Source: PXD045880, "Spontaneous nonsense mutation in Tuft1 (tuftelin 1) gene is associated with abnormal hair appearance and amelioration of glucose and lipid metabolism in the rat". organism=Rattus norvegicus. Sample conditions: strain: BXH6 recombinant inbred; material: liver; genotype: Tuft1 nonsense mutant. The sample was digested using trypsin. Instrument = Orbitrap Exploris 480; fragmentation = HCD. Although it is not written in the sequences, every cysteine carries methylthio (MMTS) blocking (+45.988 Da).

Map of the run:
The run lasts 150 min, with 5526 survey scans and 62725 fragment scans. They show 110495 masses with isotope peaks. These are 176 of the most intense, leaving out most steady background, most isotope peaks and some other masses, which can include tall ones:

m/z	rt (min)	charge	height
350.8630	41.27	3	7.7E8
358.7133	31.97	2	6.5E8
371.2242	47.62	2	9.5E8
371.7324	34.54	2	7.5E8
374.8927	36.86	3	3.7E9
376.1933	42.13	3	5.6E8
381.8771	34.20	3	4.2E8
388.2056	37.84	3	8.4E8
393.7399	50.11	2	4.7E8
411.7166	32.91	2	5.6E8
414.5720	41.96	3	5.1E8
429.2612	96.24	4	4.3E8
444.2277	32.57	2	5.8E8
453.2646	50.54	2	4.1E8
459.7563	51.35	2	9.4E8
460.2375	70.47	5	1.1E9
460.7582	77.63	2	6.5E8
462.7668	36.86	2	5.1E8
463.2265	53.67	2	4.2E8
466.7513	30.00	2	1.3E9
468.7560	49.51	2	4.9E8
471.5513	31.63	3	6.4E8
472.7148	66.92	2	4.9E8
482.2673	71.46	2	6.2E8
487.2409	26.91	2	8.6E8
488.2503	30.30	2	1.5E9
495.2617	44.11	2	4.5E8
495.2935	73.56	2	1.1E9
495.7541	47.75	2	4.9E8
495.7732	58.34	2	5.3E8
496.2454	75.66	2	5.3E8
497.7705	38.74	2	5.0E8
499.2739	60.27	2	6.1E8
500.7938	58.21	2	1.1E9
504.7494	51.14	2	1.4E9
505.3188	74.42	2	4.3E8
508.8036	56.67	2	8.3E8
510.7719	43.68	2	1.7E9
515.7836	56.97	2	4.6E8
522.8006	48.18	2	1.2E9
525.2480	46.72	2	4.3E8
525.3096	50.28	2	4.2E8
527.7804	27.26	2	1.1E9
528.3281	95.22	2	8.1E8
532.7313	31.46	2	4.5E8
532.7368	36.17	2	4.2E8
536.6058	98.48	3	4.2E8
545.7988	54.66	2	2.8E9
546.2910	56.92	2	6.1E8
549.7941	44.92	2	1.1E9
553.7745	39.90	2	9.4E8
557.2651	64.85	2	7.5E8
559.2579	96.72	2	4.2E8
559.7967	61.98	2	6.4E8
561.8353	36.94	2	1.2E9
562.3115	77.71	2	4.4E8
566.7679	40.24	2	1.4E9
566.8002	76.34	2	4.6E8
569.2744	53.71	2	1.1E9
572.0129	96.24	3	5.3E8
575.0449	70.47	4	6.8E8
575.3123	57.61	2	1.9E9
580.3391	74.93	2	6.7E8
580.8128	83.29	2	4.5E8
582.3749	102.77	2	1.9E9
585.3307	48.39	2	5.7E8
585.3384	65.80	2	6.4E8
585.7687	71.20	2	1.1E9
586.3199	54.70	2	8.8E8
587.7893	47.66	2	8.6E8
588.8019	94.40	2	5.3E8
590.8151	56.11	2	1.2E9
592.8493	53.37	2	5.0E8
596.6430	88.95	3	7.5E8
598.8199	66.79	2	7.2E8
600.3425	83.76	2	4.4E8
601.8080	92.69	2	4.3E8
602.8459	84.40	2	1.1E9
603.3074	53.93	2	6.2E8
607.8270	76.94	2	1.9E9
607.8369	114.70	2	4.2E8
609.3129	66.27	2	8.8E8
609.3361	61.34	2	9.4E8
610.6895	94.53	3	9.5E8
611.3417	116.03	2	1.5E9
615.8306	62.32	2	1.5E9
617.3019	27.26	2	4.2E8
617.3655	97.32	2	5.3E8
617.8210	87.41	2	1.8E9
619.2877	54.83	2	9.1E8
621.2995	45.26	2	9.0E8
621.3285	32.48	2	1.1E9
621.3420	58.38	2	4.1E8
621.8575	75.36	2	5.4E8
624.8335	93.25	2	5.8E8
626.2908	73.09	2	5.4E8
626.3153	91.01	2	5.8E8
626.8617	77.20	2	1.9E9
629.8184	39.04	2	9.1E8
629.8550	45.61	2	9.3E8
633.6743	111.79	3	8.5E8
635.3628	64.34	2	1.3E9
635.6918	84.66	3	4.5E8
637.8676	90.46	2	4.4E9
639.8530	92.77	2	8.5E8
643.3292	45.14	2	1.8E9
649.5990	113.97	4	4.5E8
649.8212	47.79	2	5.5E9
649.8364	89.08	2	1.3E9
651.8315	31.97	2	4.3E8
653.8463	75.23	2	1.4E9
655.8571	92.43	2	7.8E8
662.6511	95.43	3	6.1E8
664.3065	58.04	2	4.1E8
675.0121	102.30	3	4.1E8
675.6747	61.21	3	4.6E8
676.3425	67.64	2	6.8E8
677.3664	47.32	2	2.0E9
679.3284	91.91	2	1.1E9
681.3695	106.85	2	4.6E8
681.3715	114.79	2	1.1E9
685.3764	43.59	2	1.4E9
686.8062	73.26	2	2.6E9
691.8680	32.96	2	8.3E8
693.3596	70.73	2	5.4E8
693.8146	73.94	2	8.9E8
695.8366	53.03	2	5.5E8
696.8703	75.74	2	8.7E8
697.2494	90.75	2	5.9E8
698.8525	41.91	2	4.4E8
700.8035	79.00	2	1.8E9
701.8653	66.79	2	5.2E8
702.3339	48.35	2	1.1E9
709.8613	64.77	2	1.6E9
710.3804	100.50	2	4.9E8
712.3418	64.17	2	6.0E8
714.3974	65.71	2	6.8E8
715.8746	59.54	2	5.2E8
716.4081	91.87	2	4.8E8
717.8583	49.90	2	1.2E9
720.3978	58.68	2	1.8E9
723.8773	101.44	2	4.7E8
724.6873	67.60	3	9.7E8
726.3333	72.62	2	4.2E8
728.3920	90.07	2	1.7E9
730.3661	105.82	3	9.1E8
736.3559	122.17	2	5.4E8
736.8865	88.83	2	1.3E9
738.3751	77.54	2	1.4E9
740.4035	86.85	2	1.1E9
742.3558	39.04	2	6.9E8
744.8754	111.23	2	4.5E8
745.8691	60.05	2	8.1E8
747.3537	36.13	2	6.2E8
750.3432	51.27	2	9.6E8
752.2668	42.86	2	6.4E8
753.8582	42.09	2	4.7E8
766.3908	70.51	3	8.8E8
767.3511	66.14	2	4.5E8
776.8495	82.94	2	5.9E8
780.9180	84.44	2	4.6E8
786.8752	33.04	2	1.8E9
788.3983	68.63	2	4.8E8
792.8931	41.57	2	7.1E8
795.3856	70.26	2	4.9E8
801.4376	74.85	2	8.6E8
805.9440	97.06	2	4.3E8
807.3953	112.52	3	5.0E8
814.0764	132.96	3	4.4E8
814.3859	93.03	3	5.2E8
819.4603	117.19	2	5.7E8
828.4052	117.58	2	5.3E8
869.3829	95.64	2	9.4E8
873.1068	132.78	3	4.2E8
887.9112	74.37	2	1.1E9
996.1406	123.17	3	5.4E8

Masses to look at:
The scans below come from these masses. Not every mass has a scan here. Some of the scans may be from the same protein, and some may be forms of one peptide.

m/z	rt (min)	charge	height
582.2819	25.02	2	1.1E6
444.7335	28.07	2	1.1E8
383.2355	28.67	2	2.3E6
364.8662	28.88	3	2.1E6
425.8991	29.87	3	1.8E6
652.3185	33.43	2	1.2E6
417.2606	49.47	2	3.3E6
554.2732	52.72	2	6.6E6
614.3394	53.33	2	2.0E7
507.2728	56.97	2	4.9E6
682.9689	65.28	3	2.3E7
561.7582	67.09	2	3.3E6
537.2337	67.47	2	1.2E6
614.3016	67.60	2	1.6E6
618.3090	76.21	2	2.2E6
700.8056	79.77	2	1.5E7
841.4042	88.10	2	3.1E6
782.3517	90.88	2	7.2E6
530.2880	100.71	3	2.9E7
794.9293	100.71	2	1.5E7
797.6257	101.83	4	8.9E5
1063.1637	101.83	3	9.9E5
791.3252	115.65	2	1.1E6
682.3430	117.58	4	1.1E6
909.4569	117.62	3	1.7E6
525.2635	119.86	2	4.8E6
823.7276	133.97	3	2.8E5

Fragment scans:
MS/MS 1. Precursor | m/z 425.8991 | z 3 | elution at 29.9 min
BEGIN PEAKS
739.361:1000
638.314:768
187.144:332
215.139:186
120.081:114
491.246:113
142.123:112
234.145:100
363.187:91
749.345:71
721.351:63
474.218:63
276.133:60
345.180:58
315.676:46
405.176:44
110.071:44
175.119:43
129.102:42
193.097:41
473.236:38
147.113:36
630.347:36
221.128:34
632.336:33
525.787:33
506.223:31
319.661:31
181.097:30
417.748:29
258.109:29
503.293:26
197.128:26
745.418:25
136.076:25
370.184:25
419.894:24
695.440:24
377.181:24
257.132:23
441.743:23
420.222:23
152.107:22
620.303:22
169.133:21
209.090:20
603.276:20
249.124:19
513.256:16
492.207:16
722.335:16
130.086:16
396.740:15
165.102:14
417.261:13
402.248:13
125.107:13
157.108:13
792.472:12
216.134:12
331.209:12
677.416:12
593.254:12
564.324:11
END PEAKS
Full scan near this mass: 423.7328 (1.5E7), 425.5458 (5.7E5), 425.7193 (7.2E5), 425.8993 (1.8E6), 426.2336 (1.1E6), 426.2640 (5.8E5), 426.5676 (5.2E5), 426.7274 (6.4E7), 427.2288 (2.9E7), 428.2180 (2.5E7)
Peak labels: [(175.119, "y1"), (331.209, "y3"), (402.248, "y4"), (503.293, "y5"), (632.336, "y6"), (745.418, "y7"), (441.743, "y8++"), (525.787, "y10++"), (157.108, "y1-H2O"), (209.090, "b2-NH3"), (377.181, "b4-NH3"), (513.256, "b5-H2O"), (257.132, "b5-H2O++"), (419.894, "precursor-H2O+++"), (420.222, "precursor-NH3+++"), (110.071, "Imm-H")]
Call: QPPAHLETAVGR, very likely
From: Small ribosomal subunit protein mS31 (Mrps31, B0BN56)

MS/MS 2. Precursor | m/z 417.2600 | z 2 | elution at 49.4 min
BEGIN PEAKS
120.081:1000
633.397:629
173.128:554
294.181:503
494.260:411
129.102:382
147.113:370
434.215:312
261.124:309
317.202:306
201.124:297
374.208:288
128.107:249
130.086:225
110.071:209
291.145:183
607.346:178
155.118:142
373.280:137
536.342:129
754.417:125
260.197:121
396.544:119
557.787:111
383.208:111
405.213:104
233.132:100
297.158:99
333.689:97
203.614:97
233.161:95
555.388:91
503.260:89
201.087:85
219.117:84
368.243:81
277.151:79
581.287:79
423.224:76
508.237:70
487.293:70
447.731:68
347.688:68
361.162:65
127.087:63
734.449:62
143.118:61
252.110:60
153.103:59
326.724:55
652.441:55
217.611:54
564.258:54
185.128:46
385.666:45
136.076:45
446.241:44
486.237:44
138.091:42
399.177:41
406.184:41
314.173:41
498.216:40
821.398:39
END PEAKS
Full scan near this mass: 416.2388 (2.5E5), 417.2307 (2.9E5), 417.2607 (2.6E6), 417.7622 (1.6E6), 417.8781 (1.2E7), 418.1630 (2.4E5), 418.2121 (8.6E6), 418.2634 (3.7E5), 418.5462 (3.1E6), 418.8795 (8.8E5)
Peak labels: [(147.113, "y1"), (260.197, "y2"), (373.280, "y3"), (536.342, "y4"), (633.397, "y5"), (317.202, "y5++"), (734.449, "y6"), (201.124, "b2"), (129.102, "y1-H2O"), (130.086, "y1-NH3"), (173.128, "a2"), (374.208, "int. PYI"), (487.293, "int. PYIL"), (136.076, "Imm-Y")]
Call: VTPYILK, near certain
From: RCG54790, isoform CRA_c (Tomm5, A6IJ86)
Probably co-isolated: M[+15.9949]VNHFIAEFK (3+), giving y2 294.181, y3 423.224, y4 494.260, b4 498.216, y5 607.346, y6 754.417

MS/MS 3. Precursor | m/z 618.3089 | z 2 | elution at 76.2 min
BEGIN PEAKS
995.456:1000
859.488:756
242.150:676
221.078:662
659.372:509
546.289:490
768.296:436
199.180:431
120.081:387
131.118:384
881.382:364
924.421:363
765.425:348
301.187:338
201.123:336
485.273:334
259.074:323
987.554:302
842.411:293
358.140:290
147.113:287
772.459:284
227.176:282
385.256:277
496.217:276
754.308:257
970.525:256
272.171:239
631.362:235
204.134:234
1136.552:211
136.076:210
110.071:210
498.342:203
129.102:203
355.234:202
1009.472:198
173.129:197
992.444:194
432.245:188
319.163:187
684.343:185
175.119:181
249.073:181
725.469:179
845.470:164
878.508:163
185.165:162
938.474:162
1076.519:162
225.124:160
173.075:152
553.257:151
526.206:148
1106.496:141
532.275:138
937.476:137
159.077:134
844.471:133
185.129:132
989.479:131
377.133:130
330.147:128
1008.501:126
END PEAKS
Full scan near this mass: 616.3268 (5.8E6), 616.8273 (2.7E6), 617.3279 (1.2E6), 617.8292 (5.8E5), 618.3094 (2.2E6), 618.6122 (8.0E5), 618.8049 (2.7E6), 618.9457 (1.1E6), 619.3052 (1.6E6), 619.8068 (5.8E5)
Peak labels: [(147.113, "y1"), (204.134, "y2"), (319.163, "y3"), (432.245, "y4"), (546.289, "y5"), (659.372, "y6"), (772.459, "y7"), (859.488, "y8"), (987.554, "y9"), (1136.552, "y10"), (249.073, "b2"), (377.133, "b3"), (129.102, "y1-H2O"), (970.525, "y9-NH3"), (485.273, "y9-H2O++"), (221.078, "a2")]
Call: VCQSLINLDGK, near certain
From: Type 2 phosphatidylinositol 4,5-bisphosphate 4-phosphatase (Pip4p2, Q4V888)

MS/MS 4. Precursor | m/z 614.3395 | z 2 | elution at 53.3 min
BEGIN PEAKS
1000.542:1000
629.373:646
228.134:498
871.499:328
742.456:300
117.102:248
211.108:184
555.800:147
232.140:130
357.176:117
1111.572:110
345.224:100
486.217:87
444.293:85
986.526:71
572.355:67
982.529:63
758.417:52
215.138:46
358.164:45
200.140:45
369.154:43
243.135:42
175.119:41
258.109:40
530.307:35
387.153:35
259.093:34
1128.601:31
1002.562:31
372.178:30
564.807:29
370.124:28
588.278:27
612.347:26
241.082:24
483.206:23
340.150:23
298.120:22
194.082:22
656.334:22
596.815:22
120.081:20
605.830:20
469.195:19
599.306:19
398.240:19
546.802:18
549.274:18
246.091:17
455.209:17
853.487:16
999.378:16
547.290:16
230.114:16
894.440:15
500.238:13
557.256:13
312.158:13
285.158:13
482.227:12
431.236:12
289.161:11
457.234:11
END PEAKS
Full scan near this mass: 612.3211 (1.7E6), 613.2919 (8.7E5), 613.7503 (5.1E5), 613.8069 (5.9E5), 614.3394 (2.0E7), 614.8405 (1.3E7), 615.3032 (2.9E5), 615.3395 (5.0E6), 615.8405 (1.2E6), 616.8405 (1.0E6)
Peak labels: [(175.119, "y1"), (232.140, "y2"), (345.224, "y3"), (444.293, "y4"), (572.355, "y5"), (629.373, "y6"), (742.456, "y7"), (871.499, "y8"), (1000.542, "y9"), (1128.601, "y10"), (564.807, "y10++"), (228.134, "b2"), (357.176, "b3"), (486.217, "b4"), (599.306, "b5"), (612.347, "y6-NH3"), (853.487, "y8-H2O"), (982.529, "y9-H2O"), (1111.572, "y10-NH3"), (555.800, "y10-H2O++"), (211.108, "b2-NH3"), (340.150, "b3-NH3"), (469.195, "b4-NH3"), (200.140, "a2"), (605.830, "precursor-NH3++"), (215.138, "int. EI-CO"), (230.114, "int. QE-CO"), (241.082, "int. EE-H2O"), (243.135, "int. EI"), (258.109, "int. QE"), (259.093, "int. EE"), (285.158, "int. GQV"), (372.178, "int. EEI"), (387.153, "int. QEE"), (398.240, "int. IGQV"), (500.238, "int. QEEI")]
Call: VQEEIGQVIGR, near certain
From: Cytochrome P450 2C12, female-specific (Cyp2c12, P11510)

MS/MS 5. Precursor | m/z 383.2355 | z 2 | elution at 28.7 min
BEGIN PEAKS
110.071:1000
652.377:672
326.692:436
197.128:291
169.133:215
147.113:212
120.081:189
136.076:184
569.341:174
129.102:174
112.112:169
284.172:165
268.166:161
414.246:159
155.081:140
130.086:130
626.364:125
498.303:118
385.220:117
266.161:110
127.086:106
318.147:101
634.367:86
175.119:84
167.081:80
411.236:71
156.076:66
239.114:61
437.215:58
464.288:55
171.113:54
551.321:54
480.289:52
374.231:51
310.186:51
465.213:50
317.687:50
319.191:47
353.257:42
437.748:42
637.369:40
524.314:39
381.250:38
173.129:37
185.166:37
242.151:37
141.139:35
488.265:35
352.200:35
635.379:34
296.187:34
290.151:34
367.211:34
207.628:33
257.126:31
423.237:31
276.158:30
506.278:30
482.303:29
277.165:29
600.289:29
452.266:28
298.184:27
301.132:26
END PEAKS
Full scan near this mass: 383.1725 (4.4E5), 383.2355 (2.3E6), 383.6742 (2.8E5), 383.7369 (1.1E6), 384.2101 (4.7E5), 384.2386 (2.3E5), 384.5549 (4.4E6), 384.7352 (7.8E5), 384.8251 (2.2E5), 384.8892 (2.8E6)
Peak labels: [(147.113, "y1"), (284.172, "y2"), (498.303, "y4"), (652.377, "y6"), (326.692, "y6++"), (268.166, "b3"), (129.102, "y1-H2O"), (130.086, "y1-NH3"), (266.161, "y2-H2O"), (480.289, "y4-H2O"), (634.367, "y6-H2O"), (317.687, "y6-H2O++"), (464.288, "b5-H2O"), (374.231, "precursor-H2O++"), (127.086, "int. PG-CO"), (155.081, "int. PG"), (352.200, "int. TLH"), (110.071, "Imm-H")]
Call: IPGTLHK, likely; or IPGLTHK, long shot
Two adjacent residues could be the other way round.
From: DEP domain-containing protein 7 (Depdc7, Q4QR86), if the peptide is right

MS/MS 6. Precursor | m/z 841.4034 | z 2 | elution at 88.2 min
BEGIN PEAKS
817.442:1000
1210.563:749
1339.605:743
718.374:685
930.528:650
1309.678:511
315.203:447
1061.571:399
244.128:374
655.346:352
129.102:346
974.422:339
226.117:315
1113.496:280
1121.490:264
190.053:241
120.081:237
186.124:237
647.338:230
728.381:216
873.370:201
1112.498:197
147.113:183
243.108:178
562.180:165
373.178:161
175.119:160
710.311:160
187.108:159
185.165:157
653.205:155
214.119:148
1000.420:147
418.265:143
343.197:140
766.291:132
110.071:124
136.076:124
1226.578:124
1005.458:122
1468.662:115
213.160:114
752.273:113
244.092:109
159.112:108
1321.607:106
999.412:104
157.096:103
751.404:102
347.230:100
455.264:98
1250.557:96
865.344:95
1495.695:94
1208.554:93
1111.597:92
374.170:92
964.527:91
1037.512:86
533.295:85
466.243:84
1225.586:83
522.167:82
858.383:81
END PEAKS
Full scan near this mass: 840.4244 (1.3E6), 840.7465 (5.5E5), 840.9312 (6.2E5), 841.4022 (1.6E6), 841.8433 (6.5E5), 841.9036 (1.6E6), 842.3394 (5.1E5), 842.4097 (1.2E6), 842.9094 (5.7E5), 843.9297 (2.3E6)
Peak labels: [(147.113, "y1"), (347.230, "y3"), (418.265, "y4"), (533.295, "y5"), (647.338, "y6"), (718.374, "y7"), (817.442, "y8"), (930.528, "y9"), (1061.571, "y10"), (1210.563, "y11"), (1339.605, "y12"), (1495.695, "y14"), (187.108, "b2"), (244.128, "b3"), (343.197, "b4"), (752.273, "b7"), (865.344, "b8"), (129.102, "y1-H2O"), (1321.607, "y12-H2O"), (226.117, "b3-H2O"), (159.112, "a2"), (315.203, "a4"), (157.096, "int. GV")]
Call: VSGVECMIVANDATVK, near certain
From: Methylcrotonoyl-CoA carboxylase beta chain, mitochondrial (Mccc2, Q5XIT9)
Probably co-isolated: VINQILTEMDGMSTK (2+), giving b2 213.160, b4 455.264, y9 999.412, y10 1112.498, y11 1225.586

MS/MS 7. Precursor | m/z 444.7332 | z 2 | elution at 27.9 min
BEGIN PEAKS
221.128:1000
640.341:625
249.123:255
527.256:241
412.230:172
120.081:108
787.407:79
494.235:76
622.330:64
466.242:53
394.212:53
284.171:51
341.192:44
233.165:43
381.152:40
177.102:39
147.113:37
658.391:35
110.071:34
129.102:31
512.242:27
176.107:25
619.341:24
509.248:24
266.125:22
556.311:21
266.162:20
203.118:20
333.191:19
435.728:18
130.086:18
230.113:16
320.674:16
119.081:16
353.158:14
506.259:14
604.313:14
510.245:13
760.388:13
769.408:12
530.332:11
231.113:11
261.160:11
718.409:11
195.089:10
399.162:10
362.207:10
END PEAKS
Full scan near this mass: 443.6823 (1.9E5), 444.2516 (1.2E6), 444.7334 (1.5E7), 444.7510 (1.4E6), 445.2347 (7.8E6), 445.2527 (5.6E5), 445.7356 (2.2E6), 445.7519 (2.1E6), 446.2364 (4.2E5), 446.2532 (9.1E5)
Peak labels: [(147.113, "y1"), (284.171, "y2"), (341.192, "y3"), (412.230, "y4"), (527.256, "y5"), (640.341, "y6"), (320.674, "y6++"), (787.407, "y7"), (394.212, "y7++"), (249.123, "b2"), (362.207, "b3"), (129.102, "y1-H2O"), (130.086, "y1-NH3"), (266.162, "y2-H2O"), (509.248, "y5-H2O"), (622.330, "y6-H2O"), (231.113, "b2-H2O"), (221.128, "a2"), (435.728, "precursor-H2O++"), (195.089, "int. GH"), (233.165, "int. FL-CO"), (261.160, "int. FL"), (266.125, "int. AGH"), (381.152, "int. DAGH"), (110.071, "Imm-H"), (120.081, "Imm-F")]
Call: TFLDAGHK, near certain
From: Protein disulfide-isomerase A3 (Pdia3, P11598)

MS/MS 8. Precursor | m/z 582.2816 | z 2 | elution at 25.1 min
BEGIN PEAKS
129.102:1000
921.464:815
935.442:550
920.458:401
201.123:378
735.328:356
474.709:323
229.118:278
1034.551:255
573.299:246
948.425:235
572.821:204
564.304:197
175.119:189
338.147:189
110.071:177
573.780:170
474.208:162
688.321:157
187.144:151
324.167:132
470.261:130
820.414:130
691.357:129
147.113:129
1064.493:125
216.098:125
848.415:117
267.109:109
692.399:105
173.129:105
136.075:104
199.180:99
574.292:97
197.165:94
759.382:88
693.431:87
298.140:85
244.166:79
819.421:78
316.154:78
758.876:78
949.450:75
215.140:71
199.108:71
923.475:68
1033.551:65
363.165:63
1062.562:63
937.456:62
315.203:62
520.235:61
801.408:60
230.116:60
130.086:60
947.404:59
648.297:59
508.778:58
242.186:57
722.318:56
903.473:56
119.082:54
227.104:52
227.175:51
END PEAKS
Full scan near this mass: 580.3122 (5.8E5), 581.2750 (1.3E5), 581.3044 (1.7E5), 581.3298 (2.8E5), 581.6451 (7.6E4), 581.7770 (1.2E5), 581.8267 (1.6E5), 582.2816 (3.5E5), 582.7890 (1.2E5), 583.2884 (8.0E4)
Peak labels: [(175.119, "y1"), (520.235, "y4"), (648.297, "y5"), (735.328, "y6"), (848.415, "y7"), (935.442, "y8"), (1064.493, "y9"), (229.118, "b2"), (316.154, "b3"), (298.140, "b3-H2O"), (201.123, "a2")]
Call: VESLSQESER, near certain
From: Charged multivesicular body protein 7 (Chmp7, D4A7H9)

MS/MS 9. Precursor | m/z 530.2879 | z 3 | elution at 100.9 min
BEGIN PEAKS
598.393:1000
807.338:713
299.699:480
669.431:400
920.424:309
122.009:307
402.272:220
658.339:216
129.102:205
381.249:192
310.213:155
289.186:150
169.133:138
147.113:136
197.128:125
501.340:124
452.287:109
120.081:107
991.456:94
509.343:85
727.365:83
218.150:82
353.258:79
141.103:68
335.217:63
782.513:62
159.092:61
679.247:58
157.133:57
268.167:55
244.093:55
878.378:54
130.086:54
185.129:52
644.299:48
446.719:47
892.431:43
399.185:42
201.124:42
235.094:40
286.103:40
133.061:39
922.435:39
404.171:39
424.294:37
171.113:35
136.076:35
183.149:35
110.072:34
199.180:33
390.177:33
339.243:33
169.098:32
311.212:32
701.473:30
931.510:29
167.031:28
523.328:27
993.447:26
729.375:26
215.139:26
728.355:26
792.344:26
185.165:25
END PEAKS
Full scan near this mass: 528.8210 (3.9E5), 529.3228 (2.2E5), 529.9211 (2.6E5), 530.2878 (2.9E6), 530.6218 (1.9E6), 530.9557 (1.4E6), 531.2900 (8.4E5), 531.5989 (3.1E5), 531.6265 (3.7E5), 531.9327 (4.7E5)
Peak labels: [(147.113, "y1"), (218.150, "y2"), (289.186, "y3"), (402.272, "y4"), (501.340, "y5"), (598.393, "y6"), (299.699, "y6++"), (669.431, "y7"), (335.217, "y7++"), (782.513, "y8"), (931.510, "y9"), (339.243, "b3"), (509.343, "b5"), (658.339, "b6"), (807.338, "b7"), (404.171, "b7++"), (920.424, "b8"), (991.456, "b9"), (129.102, "y1-H2O"), (130.086, "y1-NH3"), (201.124, "y2-NH3"), (892.431, "a8"), (141.103, "int. AP-CO"), (157.133, "int. IA-CO"), (169.098, "int. AP"), (169.133, "int. PV-CO"), (171.113, "int. IG"), (185.129, "int. IA"), (197.128, "int. PV"), (268.167, "int. PIG"), (310.213, "int. PVL"), (381.249, "int. PIGL"), (452.287, "int. PVLAA"), (679.247, "int. PIGLCC")]
Call: KPIGLCCIAPVLAAK, near certain
From: ES1 protein homolog, mitochondrial (P56571)

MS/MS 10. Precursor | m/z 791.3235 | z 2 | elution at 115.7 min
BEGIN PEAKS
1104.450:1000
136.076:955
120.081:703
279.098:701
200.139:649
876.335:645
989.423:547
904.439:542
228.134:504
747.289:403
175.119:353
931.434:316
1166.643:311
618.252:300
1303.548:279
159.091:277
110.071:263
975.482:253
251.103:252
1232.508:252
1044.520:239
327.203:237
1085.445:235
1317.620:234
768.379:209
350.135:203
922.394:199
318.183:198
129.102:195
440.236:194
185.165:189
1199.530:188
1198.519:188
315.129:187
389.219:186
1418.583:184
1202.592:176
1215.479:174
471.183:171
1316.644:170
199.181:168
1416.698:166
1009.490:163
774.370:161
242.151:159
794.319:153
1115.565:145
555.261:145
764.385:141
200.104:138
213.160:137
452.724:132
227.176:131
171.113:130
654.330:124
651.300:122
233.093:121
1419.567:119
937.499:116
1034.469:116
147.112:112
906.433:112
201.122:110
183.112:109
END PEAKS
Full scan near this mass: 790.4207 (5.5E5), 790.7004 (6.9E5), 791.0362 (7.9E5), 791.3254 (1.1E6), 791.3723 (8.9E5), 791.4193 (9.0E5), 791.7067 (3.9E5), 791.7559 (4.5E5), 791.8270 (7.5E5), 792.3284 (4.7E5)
Peak labels: [(175.119, "y1"), (471.183, "y3"), (618.252, "y4"), (747.289, "y5"), (876.335, "y6"), (989.423, "y7"), (1104.450, "y8"), (1232.508, "y9"), (1303.548, "y10"), (1418.583, "y11"), (279.098, "b2"), (350.135, "b3"), (1215.479, "y9-NH3"), (251.103, "a2"), (200.104, "int. AQ"), (315.129, "int. DAQ"), (120.081, "Imm-F"), (136.076, "Imm-Y")]
Call: YDAQDLEEFCFR, near certain
From: RCC1 and BTB domain-containing protein 2 (Rcbtb2, Q6P798)

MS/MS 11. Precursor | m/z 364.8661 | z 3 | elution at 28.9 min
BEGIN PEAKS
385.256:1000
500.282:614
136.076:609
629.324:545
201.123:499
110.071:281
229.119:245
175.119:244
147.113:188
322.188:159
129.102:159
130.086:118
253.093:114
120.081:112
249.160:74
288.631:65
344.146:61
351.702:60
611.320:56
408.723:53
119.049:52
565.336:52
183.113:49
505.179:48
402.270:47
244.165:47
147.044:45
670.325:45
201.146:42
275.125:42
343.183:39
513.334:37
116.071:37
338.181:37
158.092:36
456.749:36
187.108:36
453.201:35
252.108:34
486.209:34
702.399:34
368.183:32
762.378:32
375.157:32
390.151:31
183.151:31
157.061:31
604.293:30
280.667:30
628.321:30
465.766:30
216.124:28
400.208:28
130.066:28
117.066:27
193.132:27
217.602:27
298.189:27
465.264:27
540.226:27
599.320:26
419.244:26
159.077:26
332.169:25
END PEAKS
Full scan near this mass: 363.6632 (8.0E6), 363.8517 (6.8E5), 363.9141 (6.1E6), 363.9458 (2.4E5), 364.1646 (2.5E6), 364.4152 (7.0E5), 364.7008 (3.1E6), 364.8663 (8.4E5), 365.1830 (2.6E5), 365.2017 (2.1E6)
Peak labels: [(147.113, "y1"), (402.270, "y4"), (565.336, "y5"), (702.399, "y6"), (351.702, "y6++"), (408.723, "y7++"), (465.264, "y8++"), (129.102, "y1-H2O"), (130.086, "y1-NH3"), (343.183, "y6-NH3++"), (400.208, "y7-NH3++"), (456.749, "y8-NH3++"), (249.160, "a2"), (486.209, "int. NHYA"), (110.071, "Imm-H"), (136.076, "Imm-Y"), (465.766, "y8++ isotope")]
Call: YINHYAAIK, near certain
From: F-box only protein 3 (Fbxo3, D4ABP9)

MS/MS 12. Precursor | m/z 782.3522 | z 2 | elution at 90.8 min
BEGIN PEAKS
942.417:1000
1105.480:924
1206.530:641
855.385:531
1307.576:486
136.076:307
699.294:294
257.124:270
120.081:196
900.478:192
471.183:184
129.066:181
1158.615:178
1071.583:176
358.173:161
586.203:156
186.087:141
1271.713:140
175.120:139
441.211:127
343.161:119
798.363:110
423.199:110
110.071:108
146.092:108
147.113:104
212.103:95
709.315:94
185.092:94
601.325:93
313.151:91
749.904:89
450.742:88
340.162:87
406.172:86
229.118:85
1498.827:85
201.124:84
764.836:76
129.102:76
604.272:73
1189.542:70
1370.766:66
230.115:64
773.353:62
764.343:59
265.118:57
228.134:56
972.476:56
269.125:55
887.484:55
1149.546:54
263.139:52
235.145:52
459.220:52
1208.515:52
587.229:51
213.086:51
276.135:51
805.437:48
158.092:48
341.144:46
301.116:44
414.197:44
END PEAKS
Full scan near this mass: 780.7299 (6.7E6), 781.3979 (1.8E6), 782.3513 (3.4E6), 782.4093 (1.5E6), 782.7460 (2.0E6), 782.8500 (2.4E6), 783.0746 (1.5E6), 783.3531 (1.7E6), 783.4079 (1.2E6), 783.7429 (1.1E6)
Peak labels: [(175.120, "y1"), (471.183, "y3"), (699.294, "y5"), (798.363, "y6"), (855.385, "y7"), (942.417, "y8"), (1105.480, "y9"), (1206.530, "y10"), (1307.576, "y11"), (129.066, "b2"), (257.124, "b3"), (358.173, "b4"), (459.220, "b5"), (709.315, "b7"), (158.092, "y1-NH3"), (340.162, "b4-H2O"), (341.144, "b4-NH3"), (441.211, "b5-H2O"), (604.272, "b6-H2O"), (186.087, "int. GQ"), (201.124, "int. ID-CO"), (212.103, "int. QT-H2O"), (229.118, "int. ID"), (230.115, "int. QT"), (265.118, "int. TY"), (120.081, "Imm-F"), (136.076, "Imm-Y")]
Call: AGQTTYSGVIDCFR, near certain
From: Electrogenic aspartate/glutamate antiporter SLC25A12, mitochondrial (Slc25a12, F1LX07)

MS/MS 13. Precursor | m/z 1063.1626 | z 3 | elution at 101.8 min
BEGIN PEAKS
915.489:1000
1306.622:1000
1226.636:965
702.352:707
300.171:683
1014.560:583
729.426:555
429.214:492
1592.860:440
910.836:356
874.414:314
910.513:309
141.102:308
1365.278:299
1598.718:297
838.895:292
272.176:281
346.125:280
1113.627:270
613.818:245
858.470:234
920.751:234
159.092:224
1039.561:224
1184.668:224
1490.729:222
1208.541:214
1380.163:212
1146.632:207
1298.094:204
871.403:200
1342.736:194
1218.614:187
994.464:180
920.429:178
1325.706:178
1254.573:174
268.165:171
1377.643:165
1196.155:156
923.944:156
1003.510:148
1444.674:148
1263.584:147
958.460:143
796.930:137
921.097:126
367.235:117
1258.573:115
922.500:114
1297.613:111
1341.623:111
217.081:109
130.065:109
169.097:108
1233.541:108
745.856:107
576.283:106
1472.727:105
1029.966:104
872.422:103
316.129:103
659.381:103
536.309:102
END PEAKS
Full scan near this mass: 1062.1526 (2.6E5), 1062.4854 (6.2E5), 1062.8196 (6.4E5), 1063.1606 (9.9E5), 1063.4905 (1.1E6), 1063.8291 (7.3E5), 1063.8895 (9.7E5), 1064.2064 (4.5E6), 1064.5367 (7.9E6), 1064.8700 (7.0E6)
Peak labels: [(536.309, "y4"), (915.489, "y7"), (1472.727, "y12"), (994.464, "y17++"), (1029.966, "y18++"), (1208.541, "y21++"), (1306.622, "y23++"), (920.429, "y24+++"), (1444.674, "y25++"), (300.171, "b2"), (429.214, "b3"), (576.283, "b4"), (1297.613, "y23-H2O++"), (1298.094, "y23-NH3++"), (272.176, "a2"), (159.092, "Imm-W")]
Call: LWEFPVNNEAGLDDDGSEFHEHIFLEK, very likely
From: Small ribosomal subunit protein mS31 (Mrps31, B0BN56)

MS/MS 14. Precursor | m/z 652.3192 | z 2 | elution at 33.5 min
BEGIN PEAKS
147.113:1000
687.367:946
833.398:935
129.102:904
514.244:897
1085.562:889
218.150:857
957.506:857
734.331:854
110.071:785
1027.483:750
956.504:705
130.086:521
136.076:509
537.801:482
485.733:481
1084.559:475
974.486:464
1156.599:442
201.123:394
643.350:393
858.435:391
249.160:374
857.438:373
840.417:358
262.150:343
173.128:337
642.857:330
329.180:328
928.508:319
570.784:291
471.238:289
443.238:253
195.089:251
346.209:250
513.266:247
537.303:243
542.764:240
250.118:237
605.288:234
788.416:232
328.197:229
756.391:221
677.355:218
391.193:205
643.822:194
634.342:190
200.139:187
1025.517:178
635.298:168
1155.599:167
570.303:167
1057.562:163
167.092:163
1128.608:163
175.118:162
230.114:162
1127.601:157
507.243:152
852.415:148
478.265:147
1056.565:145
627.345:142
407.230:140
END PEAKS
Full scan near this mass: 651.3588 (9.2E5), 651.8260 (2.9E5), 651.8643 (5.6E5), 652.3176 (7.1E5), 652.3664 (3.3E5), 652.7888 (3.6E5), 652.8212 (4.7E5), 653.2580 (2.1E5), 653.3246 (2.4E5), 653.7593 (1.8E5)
Peak labels: [(175.118, "y1"), (262.150, "y2"), (391.193, "y3"), (605.288, "y5"), (734.331, "y6"), (833.398, "y7"), (485.733, "y8++"), (1027.483, "y9"), (514.244, "y9++"), (570.784, "y10++"), (471.238, "b4"), (570.303, "b5"), (249.160, "a2"), (443.238, "a4"), (110.071, "Imm-H"), (136.076, "Imm-Y")]
Call: YLGHVEVDESR, near certain
From: Protein numb homolog (Numb, Q2LC84)
Probably co-isolated: LDRLEETVQAK (2+), giving y1 147.113, y2 218.150, y3 346.209, b5 627.345, b6 756.391, b7 857.438, b8 956.504, b9 1084.559, b10 1155.599

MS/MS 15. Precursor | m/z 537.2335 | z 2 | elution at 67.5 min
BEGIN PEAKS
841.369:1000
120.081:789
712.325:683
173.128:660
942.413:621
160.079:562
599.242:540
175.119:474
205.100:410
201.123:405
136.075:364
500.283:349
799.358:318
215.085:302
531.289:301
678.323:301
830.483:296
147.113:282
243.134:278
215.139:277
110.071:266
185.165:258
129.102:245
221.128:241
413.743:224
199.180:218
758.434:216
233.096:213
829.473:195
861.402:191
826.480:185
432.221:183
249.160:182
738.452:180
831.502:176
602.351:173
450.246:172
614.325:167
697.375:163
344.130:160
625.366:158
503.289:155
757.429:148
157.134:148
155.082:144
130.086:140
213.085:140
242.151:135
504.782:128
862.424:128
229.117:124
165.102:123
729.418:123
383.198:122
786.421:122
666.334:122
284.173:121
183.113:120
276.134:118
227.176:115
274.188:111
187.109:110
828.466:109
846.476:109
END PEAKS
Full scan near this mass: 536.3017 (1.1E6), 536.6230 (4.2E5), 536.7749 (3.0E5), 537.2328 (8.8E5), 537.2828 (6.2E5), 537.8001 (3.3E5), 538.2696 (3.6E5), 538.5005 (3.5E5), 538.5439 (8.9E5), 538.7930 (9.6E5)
Peak labels: [(175.119, "y1"), (450.246, "y3"), (599.242, "y4"), (712.325, "y5"), (841.369, "y6"), (942.413, "y7"), (233.096, "b2"), (215.085, "b2-H2O"), (344.130, "b3-H2O"), (205.100, "a2"), (120.081, "Imm-F")]
Call: MTELCFQR, near certain
From: Mitochondrial import inner membrane translocase subunit Tim10 B (Timm10b, Q9R1B1)

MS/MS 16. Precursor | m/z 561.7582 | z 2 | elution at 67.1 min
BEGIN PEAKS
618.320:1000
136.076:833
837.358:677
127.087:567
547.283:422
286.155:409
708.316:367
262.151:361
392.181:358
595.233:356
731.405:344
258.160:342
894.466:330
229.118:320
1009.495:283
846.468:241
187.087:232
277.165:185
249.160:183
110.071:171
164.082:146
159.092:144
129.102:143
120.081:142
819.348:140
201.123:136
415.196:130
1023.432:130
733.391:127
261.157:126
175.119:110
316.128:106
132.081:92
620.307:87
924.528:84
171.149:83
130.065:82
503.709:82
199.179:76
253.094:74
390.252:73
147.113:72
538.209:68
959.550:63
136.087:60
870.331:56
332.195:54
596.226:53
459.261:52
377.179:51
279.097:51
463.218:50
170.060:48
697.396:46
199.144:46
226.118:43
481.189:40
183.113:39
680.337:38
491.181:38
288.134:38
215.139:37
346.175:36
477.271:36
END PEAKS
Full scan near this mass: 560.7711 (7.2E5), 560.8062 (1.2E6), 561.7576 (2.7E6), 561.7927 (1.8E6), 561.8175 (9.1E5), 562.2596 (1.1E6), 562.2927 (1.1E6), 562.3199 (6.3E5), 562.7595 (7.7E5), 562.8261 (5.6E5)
Peak labels: [(147.113, "y1"), (261.157, "y2"), (332.195, "y3"), (481.189, "y4"), (538.209, "y5"), (595.233, "y6"), (708.316, "y7"), (837.358, "y8"), (1023.432, "y9"), (286.155, "b2"), (415.196, "b3"), (129.102, "y1-H2O"), (819.348, "y8-H2O"), (503.709, "y9-NH3++"), (258.160, "a2"), (159.092, "Imm-W")]
Call: VWELGGCANK, near certain
From: Signal recognition particle receptor subunit alpha (Srpra, Q3KRC3)
Probably co-isolated: IDYIAGLDSR (2+), giving y1 175.119, b2 229.118, y2 262.151, y3 377.179, b3 392.181, y5 547.283, y6 618.320, y7 731.405, y8 894.466, y9 1009.495

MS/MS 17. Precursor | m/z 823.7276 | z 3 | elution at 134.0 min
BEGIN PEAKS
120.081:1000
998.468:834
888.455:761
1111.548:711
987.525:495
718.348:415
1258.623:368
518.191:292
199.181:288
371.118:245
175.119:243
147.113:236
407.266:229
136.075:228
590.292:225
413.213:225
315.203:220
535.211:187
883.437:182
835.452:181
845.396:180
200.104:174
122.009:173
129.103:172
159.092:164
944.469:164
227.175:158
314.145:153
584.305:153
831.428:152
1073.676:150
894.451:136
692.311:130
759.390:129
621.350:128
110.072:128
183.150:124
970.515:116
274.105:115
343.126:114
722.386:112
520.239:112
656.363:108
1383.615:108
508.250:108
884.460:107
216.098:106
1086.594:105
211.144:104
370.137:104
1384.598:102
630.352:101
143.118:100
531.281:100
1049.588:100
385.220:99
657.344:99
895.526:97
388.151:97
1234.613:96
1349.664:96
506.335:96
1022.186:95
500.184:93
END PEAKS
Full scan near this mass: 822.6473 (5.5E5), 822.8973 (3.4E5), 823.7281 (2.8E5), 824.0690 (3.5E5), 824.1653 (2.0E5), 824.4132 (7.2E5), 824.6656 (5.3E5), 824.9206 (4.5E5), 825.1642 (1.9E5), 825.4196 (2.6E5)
Peak labels: [(175.119, "y1"), (590.292, "y5"), (718.348, "y6"), (831.428, "y7"), (888.455, "y8"), (987.525, "y9"), (1086.594, "y10"), (227.175, "b2"), (656.363, "b7"), (1234.613, "b12"), (199.181, "a2"), (274.105, "int. DAS"), (314.145, "int. QAN"), (120.081, "Imm-F")]
Call: LLGDASVSFTENCVVGIQANTER, very likely
From: Fumarate hydratase, mitochondrial (Fh, P14408)

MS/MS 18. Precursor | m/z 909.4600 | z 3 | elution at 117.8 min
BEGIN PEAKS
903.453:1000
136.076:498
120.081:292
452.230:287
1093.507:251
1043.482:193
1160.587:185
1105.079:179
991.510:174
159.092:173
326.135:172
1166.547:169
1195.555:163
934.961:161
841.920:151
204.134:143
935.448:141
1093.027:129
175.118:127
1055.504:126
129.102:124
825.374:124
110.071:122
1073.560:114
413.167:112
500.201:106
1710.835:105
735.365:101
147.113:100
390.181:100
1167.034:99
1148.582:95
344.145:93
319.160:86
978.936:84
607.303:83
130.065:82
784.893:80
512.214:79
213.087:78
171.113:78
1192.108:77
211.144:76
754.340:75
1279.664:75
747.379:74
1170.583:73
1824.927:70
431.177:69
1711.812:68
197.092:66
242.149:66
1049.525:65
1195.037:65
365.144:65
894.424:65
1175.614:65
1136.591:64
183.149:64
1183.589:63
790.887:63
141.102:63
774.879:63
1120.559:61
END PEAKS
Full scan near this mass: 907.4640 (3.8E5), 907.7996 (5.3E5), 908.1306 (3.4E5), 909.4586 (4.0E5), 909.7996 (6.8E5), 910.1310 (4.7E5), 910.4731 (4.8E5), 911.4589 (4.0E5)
Peak labels: [(175.118, "y1"), (607.303, "y5"), (735.365, "y6"), (903.453, "y8"), (452.230, "y8++"), (1073.560, "y10"), (1160.587, "y11"), (1105.079, "y21++"), (1148.582, "y22++"), (1192.108, "y23++"), (344.145, "b3"), (431.177, "b4"), (1279.664, "b12"), (1710.835, "b17"), (1183.589, "y23-NH3++"), (197.092, "b2-H2O"), (326.135, "b3-H2O"), (413.167, "b4-H2O"), (500.201, "b5-H2O"), (774.879, "b15-H2O++"), (171.113, "int. GL"), (183.149, "int. PL-CO"), (211.144, "int. PL"), (110.071, "Imm-H")]
Call: [+42.0106]-ATESSPLTTHVLDTASGLPAQGLCLR, very likely
From: 5-hydroxyisourate hydrolase (RGD1309350_predicted, A6HXK1)

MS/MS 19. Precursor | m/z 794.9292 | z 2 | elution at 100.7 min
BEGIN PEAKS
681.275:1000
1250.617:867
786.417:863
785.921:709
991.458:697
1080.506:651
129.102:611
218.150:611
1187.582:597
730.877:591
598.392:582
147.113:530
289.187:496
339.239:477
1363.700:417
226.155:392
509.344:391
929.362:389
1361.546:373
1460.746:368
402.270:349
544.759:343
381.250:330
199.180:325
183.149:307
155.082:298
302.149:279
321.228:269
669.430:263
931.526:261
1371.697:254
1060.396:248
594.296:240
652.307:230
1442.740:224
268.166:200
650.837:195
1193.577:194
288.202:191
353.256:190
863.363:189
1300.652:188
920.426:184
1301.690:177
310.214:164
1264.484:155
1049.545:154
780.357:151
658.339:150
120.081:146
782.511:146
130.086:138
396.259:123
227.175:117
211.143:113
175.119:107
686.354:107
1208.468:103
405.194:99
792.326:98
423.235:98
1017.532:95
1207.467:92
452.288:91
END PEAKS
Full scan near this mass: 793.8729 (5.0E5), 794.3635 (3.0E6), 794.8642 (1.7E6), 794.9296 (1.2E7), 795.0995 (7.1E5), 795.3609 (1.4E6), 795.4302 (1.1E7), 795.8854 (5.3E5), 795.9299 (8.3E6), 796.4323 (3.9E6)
The same neutral mass as scan 9, at another charge and at about the same time. The peaks in common include scan 9's b9, y1, y2, y3, y4, y6, y7 and y8.
Peak labels: [(147.113, "y1"), (218.150, "y2"), (289.187, "y3"), (402.270, "y4"), (598.392, "y6"), (669.430, "y7"), (782.511, "y8"), (1080.506, "y10"), (1193.577, "y11"), (1250.617, "y12"), (1363.700, "y13"), (1460.746, "y14"), (730.877, "y14++"), (226.155, "b2"), (339.239, "b3"), (396.259, "b4"), (509.344, "b5"), (658.339, "b6"), (920.426, "b8"), (991.458, "b9"), (544.759, "b10++"), (1187.582, "b11"), (594.296, "b11++"), (1300.652, "b12"), (650.837, "b12++"), (1371.697, "b13"), (686.354, "b13++"), (1442.740, "b14"), (129.102, "y1-H2O"), (130.086, "y1-NH3"), (321.228, "b3-H2O"), (785.921, "precursor-H2O++"), (786.417, "precursor-NH3++"), (183.149, "int. PI-CO"), (211.143, "int. PI"), (268.166, "int. PIG"), (310.214, "int. PVL"), (381.250, "int. PIGL"), (452.288, "int. PVLAA")]
Call: KPIGLCCIAPVLAAK, near certain
From: ES1 protein homolog, mitochondrial (P56571)

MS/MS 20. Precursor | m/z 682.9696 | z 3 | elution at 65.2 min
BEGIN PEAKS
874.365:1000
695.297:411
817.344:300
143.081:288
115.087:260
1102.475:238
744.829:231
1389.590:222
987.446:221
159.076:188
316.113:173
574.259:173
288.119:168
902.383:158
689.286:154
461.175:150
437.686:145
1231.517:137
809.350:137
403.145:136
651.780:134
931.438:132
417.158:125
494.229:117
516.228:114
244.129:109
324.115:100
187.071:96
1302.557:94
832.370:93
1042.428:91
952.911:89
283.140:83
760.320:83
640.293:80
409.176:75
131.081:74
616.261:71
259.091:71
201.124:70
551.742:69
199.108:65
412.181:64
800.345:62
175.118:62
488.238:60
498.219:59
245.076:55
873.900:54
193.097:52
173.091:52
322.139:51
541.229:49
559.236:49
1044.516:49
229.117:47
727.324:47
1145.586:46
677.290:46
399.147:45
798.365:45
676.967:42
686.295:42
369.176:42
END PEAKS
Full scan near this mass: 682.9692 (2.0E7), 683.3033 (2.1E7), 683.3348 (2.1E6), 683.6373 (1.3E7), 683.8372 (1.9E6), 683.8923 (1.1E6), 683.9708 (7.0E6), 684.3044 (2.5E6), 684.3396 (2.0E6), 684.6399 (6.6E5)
Peak labels: [(175.118, "y1"), (324.115, "y2"), (461.175, "y3"), (574.259, "y4"), (689.286, "y5"), (760.320, "y6"), (817.344, "y7"), (409.176, "y7++"), (874.365, "y8"), (437.686, "y8++"), (987.446, "y9"), (494.229, "y9++"), (1102.475, "y10"), (551.742, "y10++"), (1231.517, "y11"), (616.261, "y11++"), (1302.557, "y12"), (651.780, "y12++"), (1389.590, "y13"), (695.297, "y13++"), (744.829, "y14++"), (809.350, "y15++"), (902.383, "y17++"), (952.911, "y18++"), (143.081, "b2"), (244.129, "b3"), (559.236, "b6"), (686.295, "y13-H2O++"), (800.345, "y15-H2O++"), (283.140, "b4-H2O"), (412.181, "b5-H2O"), (541.229, "b6-H2O"), (640.293, "b7-H2O"), (727.324, "b8-H2O"), (798.365, "b9-H2O"), (1042.428, "b11-H2O"), (115.087, "a2"), (676.967, "precursor-H2O+++"), (677.290, "precursor-NH3+++"), (131.081, "int. TG-CO"), (159.076, "int. TG"), (173.091, "int. AT"), (187.071, "int. GE"), (201.124, "int. EV-CO"), (229.117, "int. EV"), (245.076, "int. ED"), (259.091, "int. EE"), (288.119, "int. TGE"), (316.113, "int. GEE"), (403.145, "int. SAED")]
Call: AATGEEVSAEDLGGADLHCR, near certain
From: Methylcrotonoyl-CoA carboxylase beta chain, mitochondrial (Mccc2, Q5XIT9)

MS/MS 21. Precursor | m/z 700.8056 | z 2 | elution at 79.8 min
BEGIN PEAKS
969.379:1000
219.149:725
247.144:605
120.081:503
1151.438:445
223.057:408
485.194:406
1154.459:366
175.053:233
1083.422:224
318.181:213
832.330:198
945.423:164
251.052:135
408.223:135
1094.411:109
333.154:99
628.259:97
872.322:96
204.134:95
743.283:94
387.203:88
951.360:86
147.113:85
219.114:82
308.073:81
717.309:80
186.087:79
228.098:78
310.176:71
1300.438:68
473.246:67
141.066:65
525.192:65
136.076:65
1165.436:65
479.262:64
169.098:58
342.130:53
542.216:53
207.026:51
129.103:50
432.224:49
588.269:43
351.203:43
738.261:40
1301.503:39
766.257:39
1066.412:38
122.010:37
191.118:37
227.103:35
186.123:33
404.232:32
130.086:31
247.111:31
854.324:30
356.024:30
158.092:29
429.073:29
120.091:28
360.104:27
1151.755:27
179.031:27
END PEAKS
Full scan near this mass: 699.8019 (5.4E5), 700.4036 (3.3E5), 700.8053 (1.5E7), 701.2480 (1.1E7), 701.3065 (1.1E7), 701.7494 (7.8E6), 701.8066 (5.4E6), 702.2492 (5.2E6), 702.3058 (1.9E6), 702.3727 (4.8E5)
Peak labels: [(147.113, "y1"), (204.134, "y2"), (351.203, "y3"), (408.223, "y4"), (479.262, "y5"), (628.259, "y6"), (743.283, "y7"), (872.322, "y8"), (969.379, "y9"), (485.194, "y9++"), (1083.422, "y10"), (542.216, "y10++"), (1154.459, "y11"), (247.144, "b2"), (318.181, "b3"), (432.224, "b4"), (129.103, "y1-H2O"), (130.086, "y1-NH3"), (186.123, "y2-H2O"), (854.324, "y8-H2O"), (219.149, "a2"), (404.232, "a4"), (158.092, "int. AN-CO"), (186.087, "int. AN"), (191.118, "int. FA-CO"), (219.114, "int. FA"), (227.103, "int. PE"), (333.154, "int. FAN"), (342.130, "int. PED"), (120.081, "Imm-F")]
Call: VFANPEDCAGFGK, near certain
From: Microsomal glutathione S-transferase 1 (Mgst1, P08011)
Probably co-isolated: TCGCLDEDYYK (2+), giving b2 251.052, b3 308.073, y2 310.176, y4 588.269, y5 717.309, y6 832.330, y7 945.423, y8 1094.411, y9 1151.438, y10 1300.438

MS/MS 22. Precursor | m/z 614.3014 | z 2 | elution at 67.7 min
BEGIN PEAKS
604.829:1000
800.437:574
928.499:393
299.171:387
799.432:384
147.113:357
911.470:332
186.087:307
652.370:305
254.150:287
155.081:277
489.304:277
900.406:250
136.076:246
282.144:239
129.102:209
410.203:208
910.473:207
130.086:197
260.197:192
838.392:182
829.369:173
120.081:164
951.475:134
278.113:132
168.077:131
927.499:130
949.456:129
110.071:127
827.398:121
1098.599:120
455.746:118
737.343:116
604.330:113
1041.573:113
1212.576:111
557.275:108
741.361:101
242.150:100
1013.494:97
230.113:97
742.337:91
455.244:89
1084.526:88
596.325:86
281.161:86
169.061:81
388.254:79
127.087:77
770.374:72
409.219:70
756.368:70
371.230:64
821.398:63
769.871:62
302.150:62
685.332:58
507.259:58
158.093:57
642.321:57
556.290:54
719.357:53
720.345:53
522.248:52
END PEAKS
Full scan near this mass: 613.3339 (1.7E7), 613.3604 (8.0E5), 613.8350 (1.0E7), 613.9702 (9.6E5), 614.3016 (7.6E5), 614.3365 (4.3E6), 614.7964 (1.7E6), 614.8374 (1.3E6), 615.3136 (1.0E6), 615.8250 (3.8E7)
Peak labels: no assignments
Call: no peptide assigned
Several fragments fit a peptide of similar m/z: QGIQFYTQLK (2+), giving y1 147.113, b2 186.087, y2 260.197, b3 299.171, y3 388.254, y4 489.304, y5 652.370, y6 799.432, y7 927.499

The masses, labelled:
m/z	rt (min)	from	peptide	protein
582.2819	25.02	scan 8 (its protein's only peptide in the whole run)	VESLSQESER	Chmp7 (rests on one peptide)
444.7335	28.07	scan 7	TFLDAGHK	Pdia3
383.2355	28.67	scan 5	IPGTLHK (uncertain)	Depdc7, if the peptide is right
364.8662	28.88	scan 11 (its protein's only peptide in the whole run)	YINHYAAIK	Fbxo3 (rests on one peptide)
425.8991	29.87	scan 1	QPPAHLETAVGR	Mrps31
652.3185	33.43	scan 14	YLGHVEVDESR	Numb
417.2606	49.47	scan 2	VTPYILK	Tomm5
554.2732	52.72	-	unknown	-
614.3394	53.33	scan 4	VQEEIGQVIGR	Cyp2c12
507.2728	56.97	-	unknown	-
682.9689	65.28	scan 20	AATGEEVSAEDLGGADLHCR	Mccc2
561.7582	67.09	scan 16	VWELGGCANK	Srpra
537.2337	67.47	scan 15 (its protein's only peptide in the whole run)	MTELCFQR	Timm10b (rests on one peptide)
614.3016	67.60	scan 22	unknown	-
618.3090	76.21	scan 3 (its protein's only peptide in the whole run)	VCQSLINLDGK	Pip4p2 (rests on one peptide)
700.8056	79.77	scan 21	VFANPEDCAGFGK	Mgst1
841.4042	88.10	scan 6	VSGVECMIVANDATVK	Mccc2
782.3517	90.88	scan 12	AGQTTYSGVIDCFR	Slc25a12
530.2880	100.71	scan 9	KPIGLCCIAPVLAAK	ES1 protein homolog, mitochondrial (P56571)
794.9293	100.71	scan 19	KPIGLCCIAPVLAAK	ES1 protein homolog, mitochondrial (P56571)
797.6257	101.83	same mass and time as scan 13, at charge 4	LWEFPVNNEAGLDDDGSEFHEHIFLEK	Mrps31
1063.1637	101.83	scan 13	LWEFPVNNEAGLDDDGSEFHEHIFLEK	Mrps31
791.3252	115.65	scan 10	YDAQDLEEFCFR	Rcbtb2
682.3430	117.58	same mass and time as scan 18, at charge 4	[+42.0106]-ATESSPLTTHVLDTASGLPAQGLCLR	5-hydroxyisourate hydrolase (A6HXK1)
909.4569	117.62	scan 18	[+42.0106]-ATESSPLTTHVLDTASGLPAQGLCLR	5-hydroxyisourate hydrolase (A6HXK1)
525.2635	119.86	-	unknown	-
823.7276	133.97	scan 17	LLGDASVSFTENCVVGIQANTER	Fh

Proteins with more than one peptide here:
- Scans 1 and 13: 2 peptides of Small ribosomal subunit protein mS31 (Mrps31, B0BN56). These scans cover residues 115-126 and 301-327 of its 387 residues.
- Scans 6 and 20: 2 peptides of Methylcrotonoyl-CoA carboxylase beta chain, mitochondrial (Mccc2, Q5XIT9). These scans cover residues 126-141 and 249-268 of its 563 residues.